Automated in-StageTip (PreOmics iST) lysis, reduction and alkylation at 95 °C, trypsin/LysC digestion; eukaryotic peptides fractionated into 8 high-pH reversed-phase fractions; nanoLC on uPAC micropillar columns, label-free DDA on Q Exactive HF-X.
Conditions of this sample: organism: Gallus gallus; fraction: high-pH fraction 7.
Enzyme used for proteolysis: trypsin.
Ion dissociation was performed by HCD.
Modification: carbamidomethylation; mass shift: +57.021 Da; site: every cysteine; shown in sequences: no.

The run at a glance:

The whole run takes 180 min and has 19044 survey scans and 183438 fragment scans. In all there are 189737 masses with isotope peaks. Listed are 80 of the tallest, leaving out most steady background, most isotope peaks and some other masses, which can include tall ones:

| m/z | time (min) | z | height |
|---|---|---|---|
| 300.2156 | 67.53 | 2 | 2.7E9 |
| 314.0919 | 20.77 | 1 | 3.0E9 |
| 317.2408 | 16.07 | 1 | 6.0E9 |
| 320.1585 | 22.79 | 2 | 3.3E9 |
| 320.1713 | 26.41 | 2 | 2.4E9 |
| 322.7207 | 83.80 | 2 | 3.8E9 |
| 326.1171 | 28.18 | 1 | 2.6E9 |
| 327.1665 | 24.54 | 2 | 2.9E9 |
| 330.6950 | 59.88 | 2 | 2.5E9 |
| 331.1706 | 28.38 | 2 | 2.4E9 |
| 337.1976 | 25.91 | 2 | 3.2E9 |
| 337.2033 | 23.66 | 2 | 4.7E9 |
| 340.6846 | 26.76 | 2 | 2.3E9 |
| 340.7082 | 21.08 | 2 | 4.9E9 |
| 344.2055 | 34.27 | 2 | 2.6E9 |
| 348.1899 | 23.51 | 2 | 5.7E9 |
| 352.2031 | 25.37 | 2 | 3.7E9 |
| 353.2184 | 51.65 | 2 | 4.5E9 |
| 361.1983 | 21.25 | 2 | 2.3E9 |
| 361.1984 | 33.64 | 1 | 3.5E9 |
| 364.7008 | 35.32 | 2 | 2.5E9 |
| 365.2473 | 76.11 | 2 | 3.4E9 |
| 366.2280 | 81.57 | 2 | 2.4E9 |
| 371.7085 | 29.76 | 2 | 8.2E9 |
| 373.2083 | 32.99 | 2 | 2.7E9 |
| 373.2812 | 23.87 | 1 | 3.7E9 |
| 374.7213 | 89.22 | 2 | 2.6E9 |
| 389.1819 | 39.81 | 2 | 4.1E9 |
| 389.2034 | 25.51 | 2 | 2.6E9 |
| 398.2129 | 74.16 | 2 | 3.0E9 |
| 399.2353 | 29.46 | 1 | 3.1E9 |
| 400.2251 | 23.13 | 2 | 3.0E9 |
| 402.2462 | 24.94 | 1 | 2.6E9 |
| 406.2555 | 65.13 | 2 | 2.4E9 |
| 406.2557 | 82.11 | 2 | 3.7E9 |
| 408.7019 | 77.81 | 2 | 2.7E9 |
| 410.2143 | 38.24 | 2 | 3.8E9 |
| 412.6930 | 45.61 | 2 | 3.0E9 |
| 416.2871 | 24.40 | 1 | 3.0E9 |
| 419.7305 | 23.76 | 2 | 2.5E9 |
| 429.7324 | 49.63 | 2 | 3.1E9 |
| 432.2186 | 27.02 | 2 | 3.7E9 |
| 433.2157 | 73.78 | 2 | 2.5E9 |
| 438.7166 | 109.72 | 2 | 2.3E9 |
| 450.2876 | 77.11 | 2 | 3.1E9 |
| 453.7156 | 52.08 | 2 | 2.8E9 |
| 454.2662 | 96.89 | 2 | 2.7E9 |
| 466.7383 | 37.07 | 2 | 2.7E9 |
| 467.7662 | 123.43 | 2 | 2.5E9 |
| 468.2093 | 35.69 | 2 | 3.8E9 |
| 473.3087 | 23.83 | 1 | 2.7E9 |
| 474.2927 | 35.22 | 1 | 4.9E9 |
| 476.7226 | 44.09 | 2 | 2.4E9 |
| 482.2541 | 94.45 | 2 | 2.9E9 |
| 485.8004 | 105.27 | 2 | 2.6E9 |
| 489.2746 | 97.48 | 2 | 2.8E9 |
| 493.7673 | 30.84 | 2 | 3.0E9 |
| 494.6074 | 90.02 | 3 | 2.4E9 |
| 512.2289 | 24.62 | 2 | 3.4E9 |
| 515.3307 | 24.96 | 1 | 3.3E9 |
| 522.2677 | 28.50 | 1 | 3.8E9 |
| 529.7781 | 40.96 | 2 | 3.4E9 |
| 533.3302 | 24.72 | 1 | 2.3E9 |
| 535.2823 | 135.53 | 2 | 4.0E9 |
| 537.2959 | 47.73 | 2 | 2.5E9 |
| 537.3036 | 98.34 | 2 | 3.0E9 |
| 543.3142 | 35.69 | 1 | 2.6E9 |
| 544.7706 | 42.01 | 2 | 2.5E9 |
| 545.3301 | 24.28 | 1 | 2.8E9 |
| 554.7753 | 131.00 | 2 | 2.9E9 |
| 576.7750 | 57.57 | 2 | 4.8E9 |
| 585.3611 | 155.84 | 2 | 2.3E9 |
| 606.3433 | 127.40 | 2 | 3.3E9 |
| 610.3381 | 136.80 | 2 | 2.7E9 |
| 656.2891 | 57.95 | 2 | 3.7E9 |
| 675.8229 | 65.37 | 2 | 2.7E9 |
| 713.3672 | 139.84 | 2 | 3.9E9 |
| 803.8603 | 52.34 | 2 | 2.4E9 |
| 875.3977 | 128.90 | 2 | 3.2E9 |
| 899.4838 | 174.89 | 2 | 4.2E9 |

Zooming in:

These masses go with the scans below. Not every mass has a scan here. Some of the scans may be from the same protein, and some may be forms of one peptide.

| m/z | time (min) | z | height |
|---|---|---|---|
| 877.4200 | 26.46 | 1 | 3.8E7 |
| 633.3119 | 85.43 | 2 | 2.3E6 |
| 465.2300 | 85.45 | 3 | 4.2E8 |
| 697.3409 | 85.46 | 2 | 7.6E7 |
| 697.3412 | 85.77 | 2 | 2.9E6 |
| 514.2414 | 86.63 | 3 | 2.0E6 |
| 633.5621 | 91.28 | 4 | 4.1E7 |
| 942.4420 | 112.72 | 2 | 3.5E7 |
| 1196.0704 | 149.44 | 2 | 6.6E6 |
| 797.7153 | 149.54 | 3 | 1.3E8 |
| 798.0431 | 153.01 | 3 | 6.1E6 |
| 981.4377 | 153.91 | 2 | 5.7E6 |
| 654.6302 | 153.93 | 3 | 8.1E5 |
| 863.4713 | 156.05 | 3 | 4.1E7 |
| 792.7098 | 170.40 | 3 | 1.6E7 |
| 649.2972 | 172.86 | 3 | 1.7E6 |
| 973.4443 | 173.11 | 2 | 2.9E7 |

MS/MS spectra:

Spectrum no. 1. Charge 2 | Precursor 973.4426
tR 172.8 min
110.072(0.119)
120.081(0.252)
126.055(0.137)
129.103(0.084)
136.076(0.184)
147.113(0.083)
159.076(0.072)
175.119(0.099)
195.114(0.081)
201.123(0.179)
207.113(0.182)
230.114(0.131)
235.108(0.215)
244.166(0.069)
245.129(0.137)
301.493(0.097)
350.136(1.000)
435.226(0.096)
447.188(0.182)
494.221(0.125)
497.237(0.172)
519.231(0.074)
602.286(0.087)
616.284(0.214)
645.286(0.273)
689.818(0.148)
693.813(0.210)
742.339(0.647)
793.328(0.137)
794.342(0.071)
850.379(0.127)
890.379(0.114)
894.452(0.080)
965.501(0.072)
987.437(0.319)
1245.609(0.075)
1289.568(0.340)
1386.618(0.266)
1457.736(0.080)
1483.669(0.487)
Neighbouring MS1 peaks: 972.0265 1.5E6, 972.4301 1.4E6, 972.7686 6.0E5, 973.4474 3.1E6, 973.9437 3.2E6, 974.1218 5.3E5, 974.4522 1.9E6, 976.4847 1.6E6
Fragment matches: 497.237 [y4] | 1289.568 [y11] | 645.286 [y11^2+] | 1386.618 [y12] | 693.813 [y12^2+] | 1483.669 [y13] | 742.339 [y13^2+] | 235.108 [b2] | 350.136 [b3] | 616.284 [y5-18] | 207.113 [a2] | 195.114 [internal PP] | 245.129 [internal PF] | 110.072 [imm. H] | 120.081 [imm. F]
Putative peptide: SFDIPPPPMQSDHPFFS, probability 0.90

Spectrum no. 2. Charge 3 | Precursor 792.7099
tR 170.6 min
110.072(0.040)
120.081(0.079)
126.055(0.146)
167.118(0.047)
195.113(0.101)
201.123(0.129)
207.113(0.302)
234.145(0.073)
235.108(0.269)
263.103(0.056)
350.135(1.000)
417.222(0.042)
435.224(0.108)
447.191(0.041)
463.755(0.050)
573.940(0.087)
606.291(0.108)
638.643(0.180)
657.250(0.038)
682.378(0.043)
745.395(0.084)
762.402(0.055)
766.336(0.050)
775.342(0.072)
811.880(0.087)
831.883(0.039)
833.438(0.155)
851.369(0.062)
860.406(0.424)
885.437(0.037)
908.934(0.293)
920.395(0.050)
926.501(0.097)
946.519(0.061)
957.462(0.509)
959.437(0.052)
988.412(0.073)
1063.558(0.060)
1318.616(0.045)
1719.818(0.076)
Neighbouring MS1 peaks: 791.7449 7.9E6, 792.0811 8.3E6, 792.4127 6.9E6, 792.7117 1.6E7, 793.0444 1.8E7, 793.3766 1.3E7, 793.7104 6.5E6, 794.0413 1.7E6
Compared with scan 1, this peptide measures about 430.24 Da heavier. Recurring here: that scan's b2 and b3. Moved by the same mass, divided by the ion's charge: that scan's y11 to 1719.818 (y15 here), y11^2+ to 860.406 (y15^2+ here), y12^2+ to 908.934 (y16^2+ here), y13^2+ to 957.462 (y17^2+ here).
Fragment matches: 234.145 [y2] | 682.378 [y6] | 926.501 [y8] | 463.755 [y8^2+] | 1063.558 [y9] | 811.880 [y14^2+] | 1719.818 [y15] | 860.406 [y15^2+] | 908.934 [y16^2+] | 957.462 [y17^2+] | 235.108 [b2] | 350.135 [b3] | 207.113 [a2] | 167.118 [internal PP-28] | 195.113 [internal PP] | 201.123 [internal IS] | 263.103 [internal FD] | 110.072 [imm. H] | 120.081 [imm. F]
Putative peptide: SFDIPPPPMQ(deam)SDHPFFSTISK, probability 0.90

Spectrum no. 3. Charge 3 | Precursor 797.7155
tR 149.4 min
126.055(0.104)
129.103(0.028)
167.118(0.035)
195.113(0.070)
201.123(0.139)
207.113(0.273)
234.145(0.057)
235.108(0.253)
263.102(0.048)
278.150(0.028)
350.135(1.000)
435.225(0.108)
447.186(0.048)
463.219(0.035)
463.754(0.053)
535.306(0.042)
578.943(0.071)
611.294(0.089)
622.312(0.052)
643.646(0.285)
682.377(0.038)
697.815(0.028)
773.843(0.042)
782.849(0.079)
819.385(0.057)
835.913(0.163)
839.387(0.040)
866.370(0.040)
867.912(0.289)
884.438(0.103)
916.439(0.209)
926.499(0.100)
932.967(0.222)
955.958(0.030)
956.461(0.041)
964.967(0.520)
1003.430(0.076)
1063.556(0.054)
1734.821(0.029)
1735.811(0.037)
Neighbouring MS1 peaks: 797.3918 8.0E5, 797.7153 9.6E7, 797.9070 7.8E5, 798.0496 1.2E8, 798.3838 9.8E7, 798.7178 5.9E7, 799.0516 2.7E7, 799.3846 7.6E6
Against scan 2, this peptide measures about 15.02 Da heavier. Shared peaks include scan 2's b2, b3, y2, y6, y8, y8^2+ and y9. Shifted by that mass, divided by the ion's charge: scan 2's y14^2+ to 819.385, y15 to 1734.821, y15^2+ to 867.912, y16^2+ to 916.439, y17^2+ to 964.967.
Fragment matches: 234.145 [y2] | 535.306 [y5] | 682.377 [y6] | 926.499 [y8] | 463.754 [y8^2+] | 1063.556 [y9] | 819.385 [y14^2+] | 1734.821 [y15] | 867.912 [y15^2+] | 916.439 [y16^2+] | 964.967 [y17^2+] | 235.108 [b2] | 350.135 [b3] | 463.219 [b4] | 129.103 [y1-18] | 835.913 [y15-64^2+] | 884.438 [y16-64^2+] | 932.967 [y17-64^2+] | 955.958 [y17-18^2+] | 207.113 [a2] | 435.225 [a4] | 167.118 [internal PP-28] | 195.113 [internal PP] | 201.123 [internal IS] | 263.102 [internal FD] | 956.461 [y17-18^2+ isotope] | 1735.811 [y15 isotope]
Putative peptide: SFDIPPPPM(ox)QSDHPFFSTISK, probability 0.99

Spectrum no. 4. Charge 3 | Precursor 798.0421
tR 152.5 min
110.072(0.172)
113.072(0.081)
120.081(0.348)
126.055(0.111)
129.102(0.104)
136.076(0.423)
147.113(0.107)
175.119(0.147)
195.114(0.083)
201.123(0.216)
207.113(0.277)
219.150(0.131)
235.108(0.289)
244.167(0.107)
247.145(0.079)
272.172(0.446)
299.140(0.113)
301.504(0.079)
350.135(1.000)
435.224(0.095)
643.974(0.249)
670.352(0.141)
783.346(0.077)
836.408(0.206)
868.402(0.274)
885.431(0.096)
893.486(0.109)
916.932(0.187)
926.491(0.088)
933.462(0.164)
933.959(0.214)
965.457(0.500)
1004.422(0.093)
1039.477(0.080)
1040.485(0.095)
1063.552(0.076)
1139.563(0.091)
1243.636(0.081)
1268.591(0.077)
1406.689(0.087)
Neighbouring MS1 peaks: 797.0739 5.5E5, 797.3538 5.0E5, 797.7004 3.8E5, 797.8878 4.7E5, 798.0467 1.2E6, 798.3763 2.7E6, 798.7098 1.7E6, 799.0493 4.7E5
Compared with scan 3, the neutral mass is about 0.98 Da heavier. The peaks in common include scan 3's b2, b3, y8 and y9. Shifted by that mass, divided by the ion's charge: scan 3's y15^2+ to 868.402, y16^2+ to 916.932, y17^2+ to 965.457.
Fragment matches: 147.113 [y1] | 926.491 [y8] | 1063.552 [y9] | 868.402 [y15^2+] | 916.932 [y16^2+] | 965.457 [y17^2+] | 235.108 [b2] | 350.135 [b3] | 129.102 [y1-18] | 836.408 [y15-64^2+] | 933.462 [y17-64^2+] | 207.113 [a2] | 195.114 [internal PP] | 201.123 [internal IS] | 110.072 [imm. H] | 120.081 [imm. F] | 933.959 [y17-64^2+ isotope]
Putative peptide: SFDIPPPPM(ox)Q(deam)SDHPFFSTISK, probability 0.80

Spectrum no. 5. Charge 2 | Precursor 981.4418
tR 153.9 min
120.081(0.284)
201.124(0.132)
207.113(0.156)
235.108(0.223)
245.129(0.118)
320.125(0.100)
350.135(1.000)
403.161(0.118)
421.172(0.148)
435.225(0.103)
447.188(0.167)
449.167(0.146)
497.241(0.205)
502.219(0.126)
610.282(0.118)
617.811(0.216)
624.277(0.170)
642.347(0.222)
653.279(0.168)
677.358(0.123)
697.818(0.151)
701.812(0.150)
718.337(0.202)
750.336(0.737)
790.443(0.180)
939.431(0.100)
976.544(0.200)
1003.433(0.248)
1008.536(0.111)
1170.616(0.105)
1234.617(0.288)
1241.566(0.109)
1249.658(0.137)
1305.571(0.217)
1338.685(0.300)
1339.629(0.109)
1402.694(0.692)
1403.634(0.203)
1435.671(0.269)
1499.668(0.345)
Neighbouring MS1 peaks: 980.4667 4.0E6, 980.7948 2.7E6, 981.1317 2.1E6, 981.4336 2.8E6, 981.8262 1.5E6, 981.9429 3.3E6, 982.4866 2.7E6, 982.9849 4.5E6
Relative to scan 1, this peptide measures about 16.00 Da heavier. Shared peaks include scan 1's b2, b3 and y4. Moved by the same mass, divided by the ion's charge: that scan's y11 to 1305.571, y11^2+ to 653.279, y12^2+ to 701.812, y13 to 1499.668, y13^2+ to 750.336.
Fragment matches: 497.241 [y4] | 1305.571 [y11] | 653.279 [y11^2+] | 701.812 [y12^2+] | 1499.668 [y13] | 750.336 [y13^2+] | 235.108 [b2] | 350.135 [b3] | 1241.566 [y11-64] | 1435.671 [y13-64] | 718.337 [y13-64^2+] | 207.113 [a2] | 120.081 [imm. F]
Putative peptide: SFDIPPPPM(ox)QSDHPFFS, probability 0.90

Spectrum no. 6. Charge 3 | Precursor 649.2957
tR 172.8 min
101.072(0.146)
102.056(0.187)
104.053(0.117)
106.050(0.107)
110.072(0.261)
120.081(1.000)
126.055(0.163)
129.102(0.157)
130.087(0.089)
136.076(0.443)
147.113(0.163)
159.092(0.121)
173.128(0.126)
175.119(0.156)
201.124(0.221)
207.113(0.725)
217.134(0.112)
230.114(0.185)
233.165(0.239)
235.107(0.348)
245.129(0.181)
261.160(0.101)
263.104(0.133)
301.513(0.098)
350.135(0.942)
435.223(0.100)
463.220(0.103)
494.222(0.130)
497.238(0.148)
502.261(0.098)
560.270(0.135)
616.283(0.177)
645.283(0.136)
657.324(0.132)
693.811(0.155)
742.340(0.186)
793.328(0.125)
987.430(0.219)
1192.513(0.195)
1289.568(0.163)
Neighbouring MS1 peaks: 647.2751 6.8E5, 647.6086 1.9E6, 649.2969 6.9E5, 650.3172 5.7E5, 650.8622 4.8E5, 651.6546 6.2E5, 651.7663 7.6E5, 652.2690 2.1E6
Same neutral mass as scan 1, in a different charge state and at about the same time. Shared peaks include scan 1's b2, b3, y4, y11, y11^2+, y12^2+ and y13^2+.
Fragment matches: 106.050 [y1] | 497.238 [y4] | 1192.513 [y10] | 1289.568 [y11] | 645.283 [y11^2+] | 693.811 [y12^2+] | 742.340 [y13^2+] | 235.107 [b2] | 350.135 [b3] | 463.220 [b4] | 560.270 [b5] | 657.324 [b6] | 616.283 [y5-18] | 207.113 [a2] | 435.223 [a4] | 217.134 [internal PF-28] | 245.129 [internal PF] | 263.104 [internal FD] | 101.072 [imm. Q] | 104.053 [imm. M] | 110.072 [imm. H] | 120.081 [imm. F]
Putative peptide: SFDIPPPPMQSDHPFFS, probability 0.99

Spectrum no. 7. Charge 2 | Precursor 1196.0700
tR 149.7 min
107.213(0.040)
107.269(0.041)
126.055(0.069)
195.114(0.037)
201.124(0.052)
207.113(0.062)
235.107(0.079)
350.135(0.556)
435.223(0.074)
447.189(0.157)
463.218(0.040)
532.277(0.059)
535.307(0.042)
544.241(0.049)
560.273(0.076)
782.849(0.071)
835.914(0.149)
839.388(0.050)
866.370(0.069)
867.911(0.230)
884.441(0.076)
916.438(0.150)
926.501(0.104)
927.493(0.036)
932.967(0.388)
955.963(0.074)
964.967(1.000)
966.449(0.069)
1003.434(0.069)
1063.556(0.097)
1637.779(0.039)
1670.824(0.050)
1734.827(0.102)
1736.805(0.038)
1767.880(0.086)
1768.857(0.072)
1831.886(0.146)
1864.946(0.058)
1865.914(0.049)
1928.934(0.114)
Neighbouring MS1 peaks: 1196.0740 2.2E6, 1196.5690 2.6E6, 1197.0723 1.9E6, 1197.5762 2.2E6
Same neutral mass as scan 3, at another charge and at about the same time. Recurring here: scan 3's b4, y5, y8, y9, y15, y15^2+, y16^2+ and y17^2+.
Fragment matches: 535.307 [y5] | 926.501 [y8] | 1063.556 [y9] | 1637.779 [y14] | 1734.827 [y15] | 867.911 [y15^2+] | 1831.886 [y16] | 916.438 [y16^2+] | 1928.934 [y17] | 964.967 [y17^2+] | 235.107 [b2] | 350.135 [b3] | 463.218 [b4] | 560.273 [b5] | 1670.824 [y15-64] | 835.914 [y15-64^2+] | 1767.880 [y16-64] | 884.441 [y16-64^2+] | 932.967 [y17-64^2+] | 955.963 [y17-18^2+] | 207.113 [a2] | 435.223 [a4] | 532.277 [a5] | 195.114 [internal PP] | 201.124 [internal IS]
Putative peptide: SFDIPPPPM(ox)QSDHPFFSTISK, probability 0.90

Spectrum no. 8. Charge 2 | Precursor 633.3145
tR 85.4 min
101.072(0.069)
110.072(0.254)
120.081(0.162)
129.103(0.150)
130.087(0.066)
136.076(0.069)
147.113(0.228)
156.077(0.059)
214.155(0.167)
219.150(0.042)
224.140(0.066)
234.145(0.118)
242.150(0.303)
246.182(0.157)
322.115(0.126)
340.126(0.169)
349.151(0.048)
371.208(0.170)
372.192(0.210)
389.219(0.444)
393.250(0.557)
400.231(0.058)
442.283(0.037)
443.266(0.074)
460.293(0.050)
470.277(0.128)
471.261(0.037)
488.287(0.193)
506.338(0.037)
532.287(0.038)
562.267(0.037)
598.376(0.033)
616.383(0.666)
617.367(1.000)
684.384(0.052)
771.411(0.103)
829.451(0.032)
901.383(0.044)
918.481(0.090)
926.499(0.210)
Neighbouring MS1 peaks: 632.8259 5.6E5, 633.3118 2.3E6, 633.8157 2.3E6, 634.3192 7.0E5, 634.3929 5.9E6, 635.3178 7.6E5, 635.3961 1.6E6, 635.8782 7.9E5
Fragment matches: 147.113 [y1] | 234.145 [y2] | 829.451 [y7] | 926.499 [y8] | 532.287 [y9^2+] | 340.126 [b3] | 129.103 [y1-18] | 130.087 [y1-17] | 322.115 [b3-18] | 901.383 [b8-18] | 110.072 [imm. H] | 120.081 [imm. F]
Putative peptide: SDHPFFSTISK, probability 0.99

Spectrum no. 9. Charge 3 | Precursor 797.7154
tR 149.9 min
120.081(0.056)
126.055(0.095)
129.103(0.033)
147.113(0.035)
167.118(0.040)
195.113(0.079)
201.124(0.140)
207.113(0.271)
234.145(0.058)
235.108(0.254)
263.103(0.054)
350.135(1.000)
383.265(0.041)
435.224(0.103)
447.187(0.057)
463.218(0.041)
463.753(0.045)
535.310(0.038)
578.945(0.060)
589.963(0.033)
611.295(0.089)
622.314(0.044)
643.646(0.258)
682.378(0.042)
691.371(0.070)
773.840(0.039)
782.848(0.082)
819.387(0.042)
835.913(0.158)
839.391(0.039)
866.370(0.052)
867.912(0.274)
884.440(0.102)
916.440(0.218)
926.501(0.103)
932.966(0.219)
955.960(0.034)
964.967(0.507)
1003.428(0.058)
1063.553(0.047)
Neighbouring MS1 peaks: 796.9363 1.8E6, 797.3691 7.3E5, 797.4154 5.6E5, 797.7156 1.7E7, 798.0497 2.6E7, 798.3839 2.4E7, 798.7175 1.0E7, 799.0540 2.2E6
Same precursor as scan 3. The peaks in common include scan 3's y6, y8, y8^2+, y9, y14^2+, y15^2+, y16^2+ and y17^2+.
Fragment matches: 147.113 [y1] | 234.145 [y2] | 535.310 [y5] | 682.378 [y6] | 926.501 [y8] | 463.753 [y8^2+] | 1063.553 [y9] | 819.387 [y14^2+] | 867.912 [y15^2+] | 916.440 [y16^2+] | 964.967 [y17^2+] | 235.108 [b2] | 350.135 [b3] | 463.218 [b4] | 129.103 [y1-18] | 835.913 [y15-64^2+] | 884.440 [y16-64^2+] | 932.966 [y17-64^2+] | 955.960 [y17-18^2+] | 207.113 [a2] | 435.224 [a4] | 167.118 [internal PP-28] | 195.113 [internal PP] | 201.124 [internal IS] | 263.103 [internal FD] | 120.081 [imm. F]
Putative peptide: SFDIPPPPM(ox)QSDHPFFSTISK, probability 0.99

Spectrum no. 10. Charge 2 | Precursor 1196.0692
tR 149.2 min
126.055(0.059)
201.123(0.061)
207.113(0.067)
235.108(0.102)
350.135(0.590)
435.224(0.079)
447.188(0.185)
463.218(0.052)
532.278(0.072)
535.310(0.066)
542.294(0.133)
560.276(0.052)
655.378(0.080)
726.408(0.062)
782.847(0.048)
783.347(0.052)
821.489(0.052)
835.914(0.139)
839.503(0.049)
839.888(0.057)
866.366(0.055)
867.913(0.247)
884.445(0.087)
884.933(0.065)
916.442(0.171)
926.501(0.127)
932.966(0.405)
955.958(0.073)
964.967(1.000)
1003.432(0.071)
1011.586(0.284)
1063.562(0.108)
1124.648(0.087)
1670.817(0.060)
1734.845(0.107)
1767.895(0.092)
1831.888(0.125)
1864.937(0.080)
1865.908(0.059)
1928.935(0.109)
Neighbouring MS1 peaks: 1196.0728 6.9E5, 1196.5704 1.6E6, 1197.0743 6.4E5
The same neutral mass as scan 9, in a different charge state. Recurring here: scan 9's b3, b4, y5, y8, y9, y15^2+, y16^2+ and y17^2+.
Fragment matches: 535.310 [y5] | 926.501 [y8] | 1063.562 [y9] | 867.913 [y15^2+] | 1831.888 [y16] | 916.442 [y16^2+] | 1928.935 [y17] | 964.967 [y17^2+] | 235.108 [b2] | 350.135 [b3] | 463.218 [b4] | 560.276 [b5] | 1670.817 [y15-64] | 835.914 [y15-64^2+] | 884.445 [y16-64^2+] | 1864.937 [y17-64] | 932.966 [y17-64^2+] | 955.958 [y17-18^2+] | 207.113 [a2] | 435.224 [a4] | 532.278 [a5] | 201.123 [internal IS]
Putative peptide: SFDIPPPPM(ox)QSDHPFFSTISK, probability 0.90

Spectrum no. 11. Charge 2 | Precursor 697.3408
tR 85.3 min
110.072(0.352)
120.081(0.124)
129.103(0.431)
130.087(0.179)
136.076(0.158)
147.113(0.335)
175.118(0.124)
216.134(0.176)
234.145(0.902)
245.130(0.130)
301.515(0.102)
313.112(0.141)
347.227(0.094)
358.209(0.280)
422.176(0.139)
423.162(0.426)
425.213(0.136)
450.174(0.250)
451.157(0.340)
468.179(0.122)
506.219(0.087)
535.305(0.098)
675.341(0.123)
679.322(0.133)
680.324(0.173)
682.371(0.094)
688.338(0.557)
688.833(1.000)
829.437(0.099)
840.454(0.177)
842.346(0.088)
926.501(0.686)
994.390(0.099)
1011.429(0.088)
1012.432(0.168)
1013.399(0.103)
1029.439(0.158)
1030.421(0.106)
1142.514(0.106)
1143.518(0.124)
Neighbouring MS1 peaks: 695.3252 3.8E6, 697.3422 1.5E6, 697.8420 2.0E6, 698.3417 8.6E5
Relative to scan 8, the neutral mass is about 128.05 Da heavier. The two peak together, so the shorter may have broken off the longer in the ion source. Shared peaks include scan 8's y1, y2, y7 and y8. Shifted by that mass: that scan's b3 to 468.179 (b4 here).
Fragment matches: 147.113 [y1] | 234.145 [y2] | 347.227 [y3] | 535.305 [y5] | 682.371 [y6] | 829.437 [y7] | 926.501 [y8] | 468.179 [b4] | 129.103 [y1-18] | 130.087 [y1-17] | 216.134 [y2-18] | 313.112 [b3-18] | 450.174 [b4-18] | 451.157 [b4-17] | 842.346 [b7-17] | 1029.439 [b9-18] | 1030.421 [b9-17] | 1142.514 [b10-18] | 1143.518 [b10-17] | 688.338 [p-18^2+] | 688.833 [p-17^2+] | 110.072 [imm. H] | 120.081 [imm. F]
Putative peptide: QSDHPFFSTISK, probability 0.99

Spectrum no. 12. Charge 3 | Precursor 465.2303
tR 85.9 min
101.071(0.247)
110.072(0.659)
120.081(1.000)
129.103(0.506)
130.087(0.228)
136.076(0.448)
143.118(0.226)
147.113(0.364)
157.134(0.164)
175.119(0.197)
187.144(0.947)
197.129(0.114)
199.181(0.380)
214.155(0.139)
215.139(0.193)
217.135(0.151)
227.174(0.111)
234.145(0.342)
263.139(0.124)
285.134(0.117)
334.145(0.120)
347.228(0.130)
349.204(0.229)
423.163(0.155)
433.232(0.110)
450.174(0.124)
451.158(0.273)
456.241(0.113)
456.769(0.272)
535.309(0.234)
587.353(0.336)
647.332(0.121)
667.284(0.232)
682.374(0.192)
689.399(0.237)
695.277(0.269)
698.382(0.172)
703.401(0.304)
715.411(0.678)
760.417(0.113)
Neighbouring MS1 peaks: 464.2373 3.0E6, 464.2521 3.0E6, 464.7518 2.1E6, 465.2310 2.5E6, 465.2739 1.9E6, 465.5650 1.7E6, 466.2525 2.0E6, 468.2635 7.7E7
The same neutral mass as scan 11, at another charge. Shared peaks include that scan's y1, y2, y3, y5 and y6.
Fragment matches: 147.113 [y1] | 234.145 [y2] | 347.228 [y3] | 535.309 [y5] | 682.374 [y6] | 129.103 [y1-18] | 130.087 [y1-17] | 450.174 [b4-18] | 451.158 [b4-17] | 695.277 [b6-17] | 101.071 [a1] | 110.072 [imm. H] | 120.081 [imm. F]
Putative peptide: QSDHPFFSTISK, probability 0.90

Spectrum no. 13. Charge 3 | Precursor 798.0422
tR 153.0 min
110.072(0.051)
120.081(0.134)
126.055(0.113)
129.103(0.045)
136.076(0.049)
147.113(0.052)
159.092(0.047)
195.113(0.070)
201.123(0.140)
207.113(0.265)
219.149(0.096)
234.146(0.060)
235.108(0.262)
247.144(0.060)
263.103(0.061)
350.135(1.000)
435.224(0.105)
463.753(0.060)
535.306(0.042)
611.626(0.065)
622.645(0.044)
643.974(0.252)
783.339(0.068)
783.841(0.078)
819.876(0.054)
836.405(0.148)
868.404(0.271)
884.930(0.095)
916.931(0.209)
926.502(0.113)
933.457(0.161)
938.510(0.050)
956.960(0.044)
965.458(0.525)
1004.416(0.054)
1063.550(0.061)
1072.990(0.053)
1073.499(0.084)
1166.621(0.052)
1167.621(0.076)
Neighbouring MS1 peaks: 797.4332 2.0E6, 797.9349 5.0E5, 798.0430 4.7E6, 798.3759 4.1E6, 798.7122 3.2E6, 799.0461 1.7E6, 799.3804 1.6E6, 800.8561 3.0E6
Compared with scan 7, this peptide measures about 0.98 Da heavier. Shared peaks include that scan's b2, b3, y5, y8 and y9. Moved by the same mass, divided by the ion's charge: that scan's y15^2+ to 868.404, y16^2+ to 916.931, y17^2+ to 965.458.
Fragment matches: 147.113 [y1] | 234.146 [y2] | 535.306 [y5] | 926.502 [y8] | 463.753 [y8^2+] | 1063.550 [y9] | 819.876 [y14^2+] | 868.404 [y15^2+] | 916.931 [y16^2+] | 965.458 [y17^2+] | 235.108 [b2] | 350.135 [b3] | 129.103 [y1-18] | 836.405 [y15-64^2+] | 884.930 [y16-64^2+] | 933.457 [y17-64^2+] | 207.113 [a2] | 195.113 [internal PP] | 201.123 [internal IS] | 263.103 [internal FD] | 110.072 [imm. H] | 120.081 [imm. F]
Putative peptide: SFDIPPPPM(ox)Q(deam)SDHPFFSTISK, probability 0.90

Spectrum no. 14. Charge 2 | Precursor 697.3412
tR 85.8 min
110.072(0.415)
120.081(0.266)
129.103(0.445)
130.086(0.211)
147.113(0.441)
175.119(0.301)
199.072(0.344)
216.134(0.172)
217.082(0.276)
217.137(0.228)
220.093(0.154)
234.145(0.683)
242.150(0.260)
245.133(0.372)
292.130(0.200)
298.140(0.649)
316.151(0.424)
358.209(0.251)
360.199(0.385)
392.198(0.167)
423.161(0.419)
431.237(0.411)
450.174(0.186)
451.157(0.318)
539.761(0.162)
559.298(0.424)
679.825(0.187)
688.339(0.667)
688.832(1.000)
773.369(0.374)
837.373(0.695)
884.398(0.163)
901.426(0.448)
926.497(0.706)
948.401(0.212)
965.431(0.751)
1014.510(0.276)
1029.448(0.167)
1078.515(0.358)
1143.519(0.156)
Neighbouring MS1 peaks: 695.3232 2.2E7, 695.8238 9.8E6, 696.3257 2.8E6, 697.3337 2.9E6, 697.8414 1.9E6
Same precursor as scan 11. The peaks in common include scan 11's y1, y2 and y8.
Fragment matches: 147.113 [y1] | 234.145 [y2] | 926.497 [y8] | 129.103 [y1-18] | 130.086 [y1-17] | 216.134 [y2-18] | 199.072 [b2-17] | 450.174 [b4-18] | 451.157 [b4-17] | 1029.448 [b9-18] | 1143.519 [b10-17] | 688.339 [p-18^2+] | 688.832 [p-17^2+] | 392.198 [internal PFF] | 110.072 [imm. H] | 120.081 [imm. F]
Putative peptide: QSDHPFFSTISK, probability 0.90

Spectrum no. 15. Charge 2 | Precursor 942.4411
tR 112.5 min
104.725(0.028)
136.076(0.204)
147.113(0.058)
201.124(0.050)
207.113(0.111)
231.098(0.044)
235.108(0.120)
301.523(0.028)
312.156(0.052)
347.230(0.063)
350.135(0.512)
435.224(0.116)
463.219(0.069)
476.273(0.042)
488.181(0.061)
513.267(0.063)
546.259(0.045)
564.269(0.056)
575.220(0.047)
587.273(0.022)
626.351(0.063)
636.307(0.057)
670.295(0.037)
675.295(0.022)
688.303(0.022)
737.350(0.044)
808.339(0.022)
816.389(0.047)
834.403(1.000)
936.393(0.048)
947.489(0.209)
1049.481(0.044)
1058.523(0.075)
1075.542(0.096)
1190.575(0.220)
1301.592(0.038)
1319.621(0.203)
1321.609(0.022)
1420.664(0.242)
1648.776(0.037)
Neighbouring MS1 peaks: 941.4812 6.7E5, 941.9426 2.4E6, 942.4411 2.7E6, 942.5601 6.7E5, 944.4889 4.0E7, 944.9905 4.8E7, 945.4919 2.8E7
Fragment matches: 147.113 [y1] | 347.230 [y3] | 476.273 [y4] | 636.307 [y5] | 737.350 [y6] | 834.403 [y7] | 947.489 [y8] | 1075.542 [y9] | 1190.575 [y10] | 1319.621 [y11] | 1420.664 [y12] | 1648.776 [y14] | 235.108 [b2] | 350.135 [b3] | 463.219 [b4] | 564.269 [b5] | 808.339 [b7] | 936.393 [b8] | 1049.481 [b9] | 816.389 [y7-18] | 1058.523 [y9-17] | 587.273 [y10-17^2+] | 546.259 [b5-18] | 675.295 [b6-18] | 207.113 [a2] | 435.224 [a4] | 201.124 [internal SL] | 231.098 [internal TE] | 488.181 [internal PTCE] | 688.303 [internal PTCESL] | 136.076 [imm. Y]
Putative peptide: YADLTEDQLPTCESLK picked at isotope +1, probability 0.99

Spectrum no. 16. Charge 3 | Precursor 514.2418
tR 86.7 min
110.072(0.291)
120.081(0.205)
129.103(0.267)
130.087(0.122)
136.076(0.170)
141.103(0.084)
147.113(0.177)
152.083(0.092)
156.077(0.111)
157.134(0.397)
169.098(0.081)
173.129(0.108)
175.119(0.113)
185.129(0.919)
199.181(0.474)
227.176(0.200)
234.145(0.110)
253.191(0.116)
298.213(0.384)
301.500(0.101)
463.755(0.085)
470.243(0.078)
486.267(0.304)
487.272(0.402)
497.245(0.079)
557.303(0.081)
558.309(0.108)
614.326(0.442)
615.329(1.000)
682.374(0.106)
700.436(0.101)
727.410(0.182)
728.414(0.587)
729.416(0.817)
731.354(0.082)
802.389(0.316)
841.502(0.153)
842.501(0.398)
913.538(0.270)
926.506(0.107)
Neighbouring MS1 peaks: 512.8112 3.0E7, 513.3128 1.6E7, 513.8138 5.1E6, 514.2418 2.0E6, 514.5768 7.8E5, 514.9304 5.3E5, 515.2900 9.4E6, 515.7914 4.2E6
Compared with scan 9, the neutral mass is about 850.42 Da lighter. The peaks in common include that scan's y1, y2, y6, y8 and y8^2+.
Fragment matches: 147.113 [y1] | 234.145 [y2] | 682.374 [y6] | 926.506 [y8] | 463.755 [y8^2+] | 129.103 [y1-18] | 130.087 [y1-17] | 110.072 [imm. H] | 120.081 [imm. F]
Putative peptide: M(ox)QSDHPFFSTISK, probability 0.65

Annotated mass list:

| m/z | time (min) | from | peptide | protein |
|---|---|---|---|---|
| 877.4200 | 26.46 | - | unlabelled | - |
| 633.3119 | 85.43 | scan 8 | SDHPFFSTISK | PGAM1 |
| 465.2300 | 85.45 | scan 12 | QSDHPFFSTISK | PGAM1 |
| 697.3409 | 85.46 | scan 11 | QSDHPFFSTISK | PGAM1 |
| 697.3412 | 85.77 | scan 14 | QSDHPFFSTISK | PGAM1 |
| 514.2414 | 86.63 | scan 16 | M(ox)QSDHPFFSTISK (uncertain) | PGAM1, if the peptide is right |
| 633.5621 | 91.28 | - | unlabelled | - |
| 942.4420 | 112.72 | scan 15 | YADLTEDQLPTCESLK picked at isotope +1 | PGAM1 |
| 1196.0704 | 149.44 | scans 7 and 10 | SFDIPPPPM(ox)QSDHPFFSTISK | PGAM1 |
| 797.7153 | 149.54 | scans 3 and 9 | SFDIPPPPM(ox)QSDHPFFSTISK | PGAM1 |
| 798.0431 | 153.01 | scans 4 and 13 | SFDIPPPPM(ox)Q(deam)SDHPFFSTISK | PGAM1 |
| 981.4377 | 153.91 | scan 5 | SFDIPPPPM(ox)QSDHPFFS | PGAM1 |
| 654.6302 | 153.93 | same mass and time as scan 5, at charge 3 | SFDIPPPPM(ox)QSDHPFFS | PGAM1 |
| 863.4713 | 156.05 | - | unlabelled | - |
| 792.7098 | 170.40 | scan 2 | SFDIPPPPMQ(deam)SDHPFFSTISK | PGAM1 |
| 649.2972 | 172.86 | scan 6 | SFDIPPPPMQSDHPFFS | PGAM1 |
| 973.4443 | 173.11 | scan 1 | SFDIPPPPMQSDHPFFS | PGAM1 |

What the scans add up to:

- Scans 1, 2, 3, 5, 6, 7, 8, 9, 10, 11, 12, 13, 14 and 15: 5 peptides of Phosphoglycerate mutase 1 (PGAM1, Q5ZLN1). These scans cover residues 118-138 and 142-157 of its 254 residues. Scans 4 and 16 may belong here too.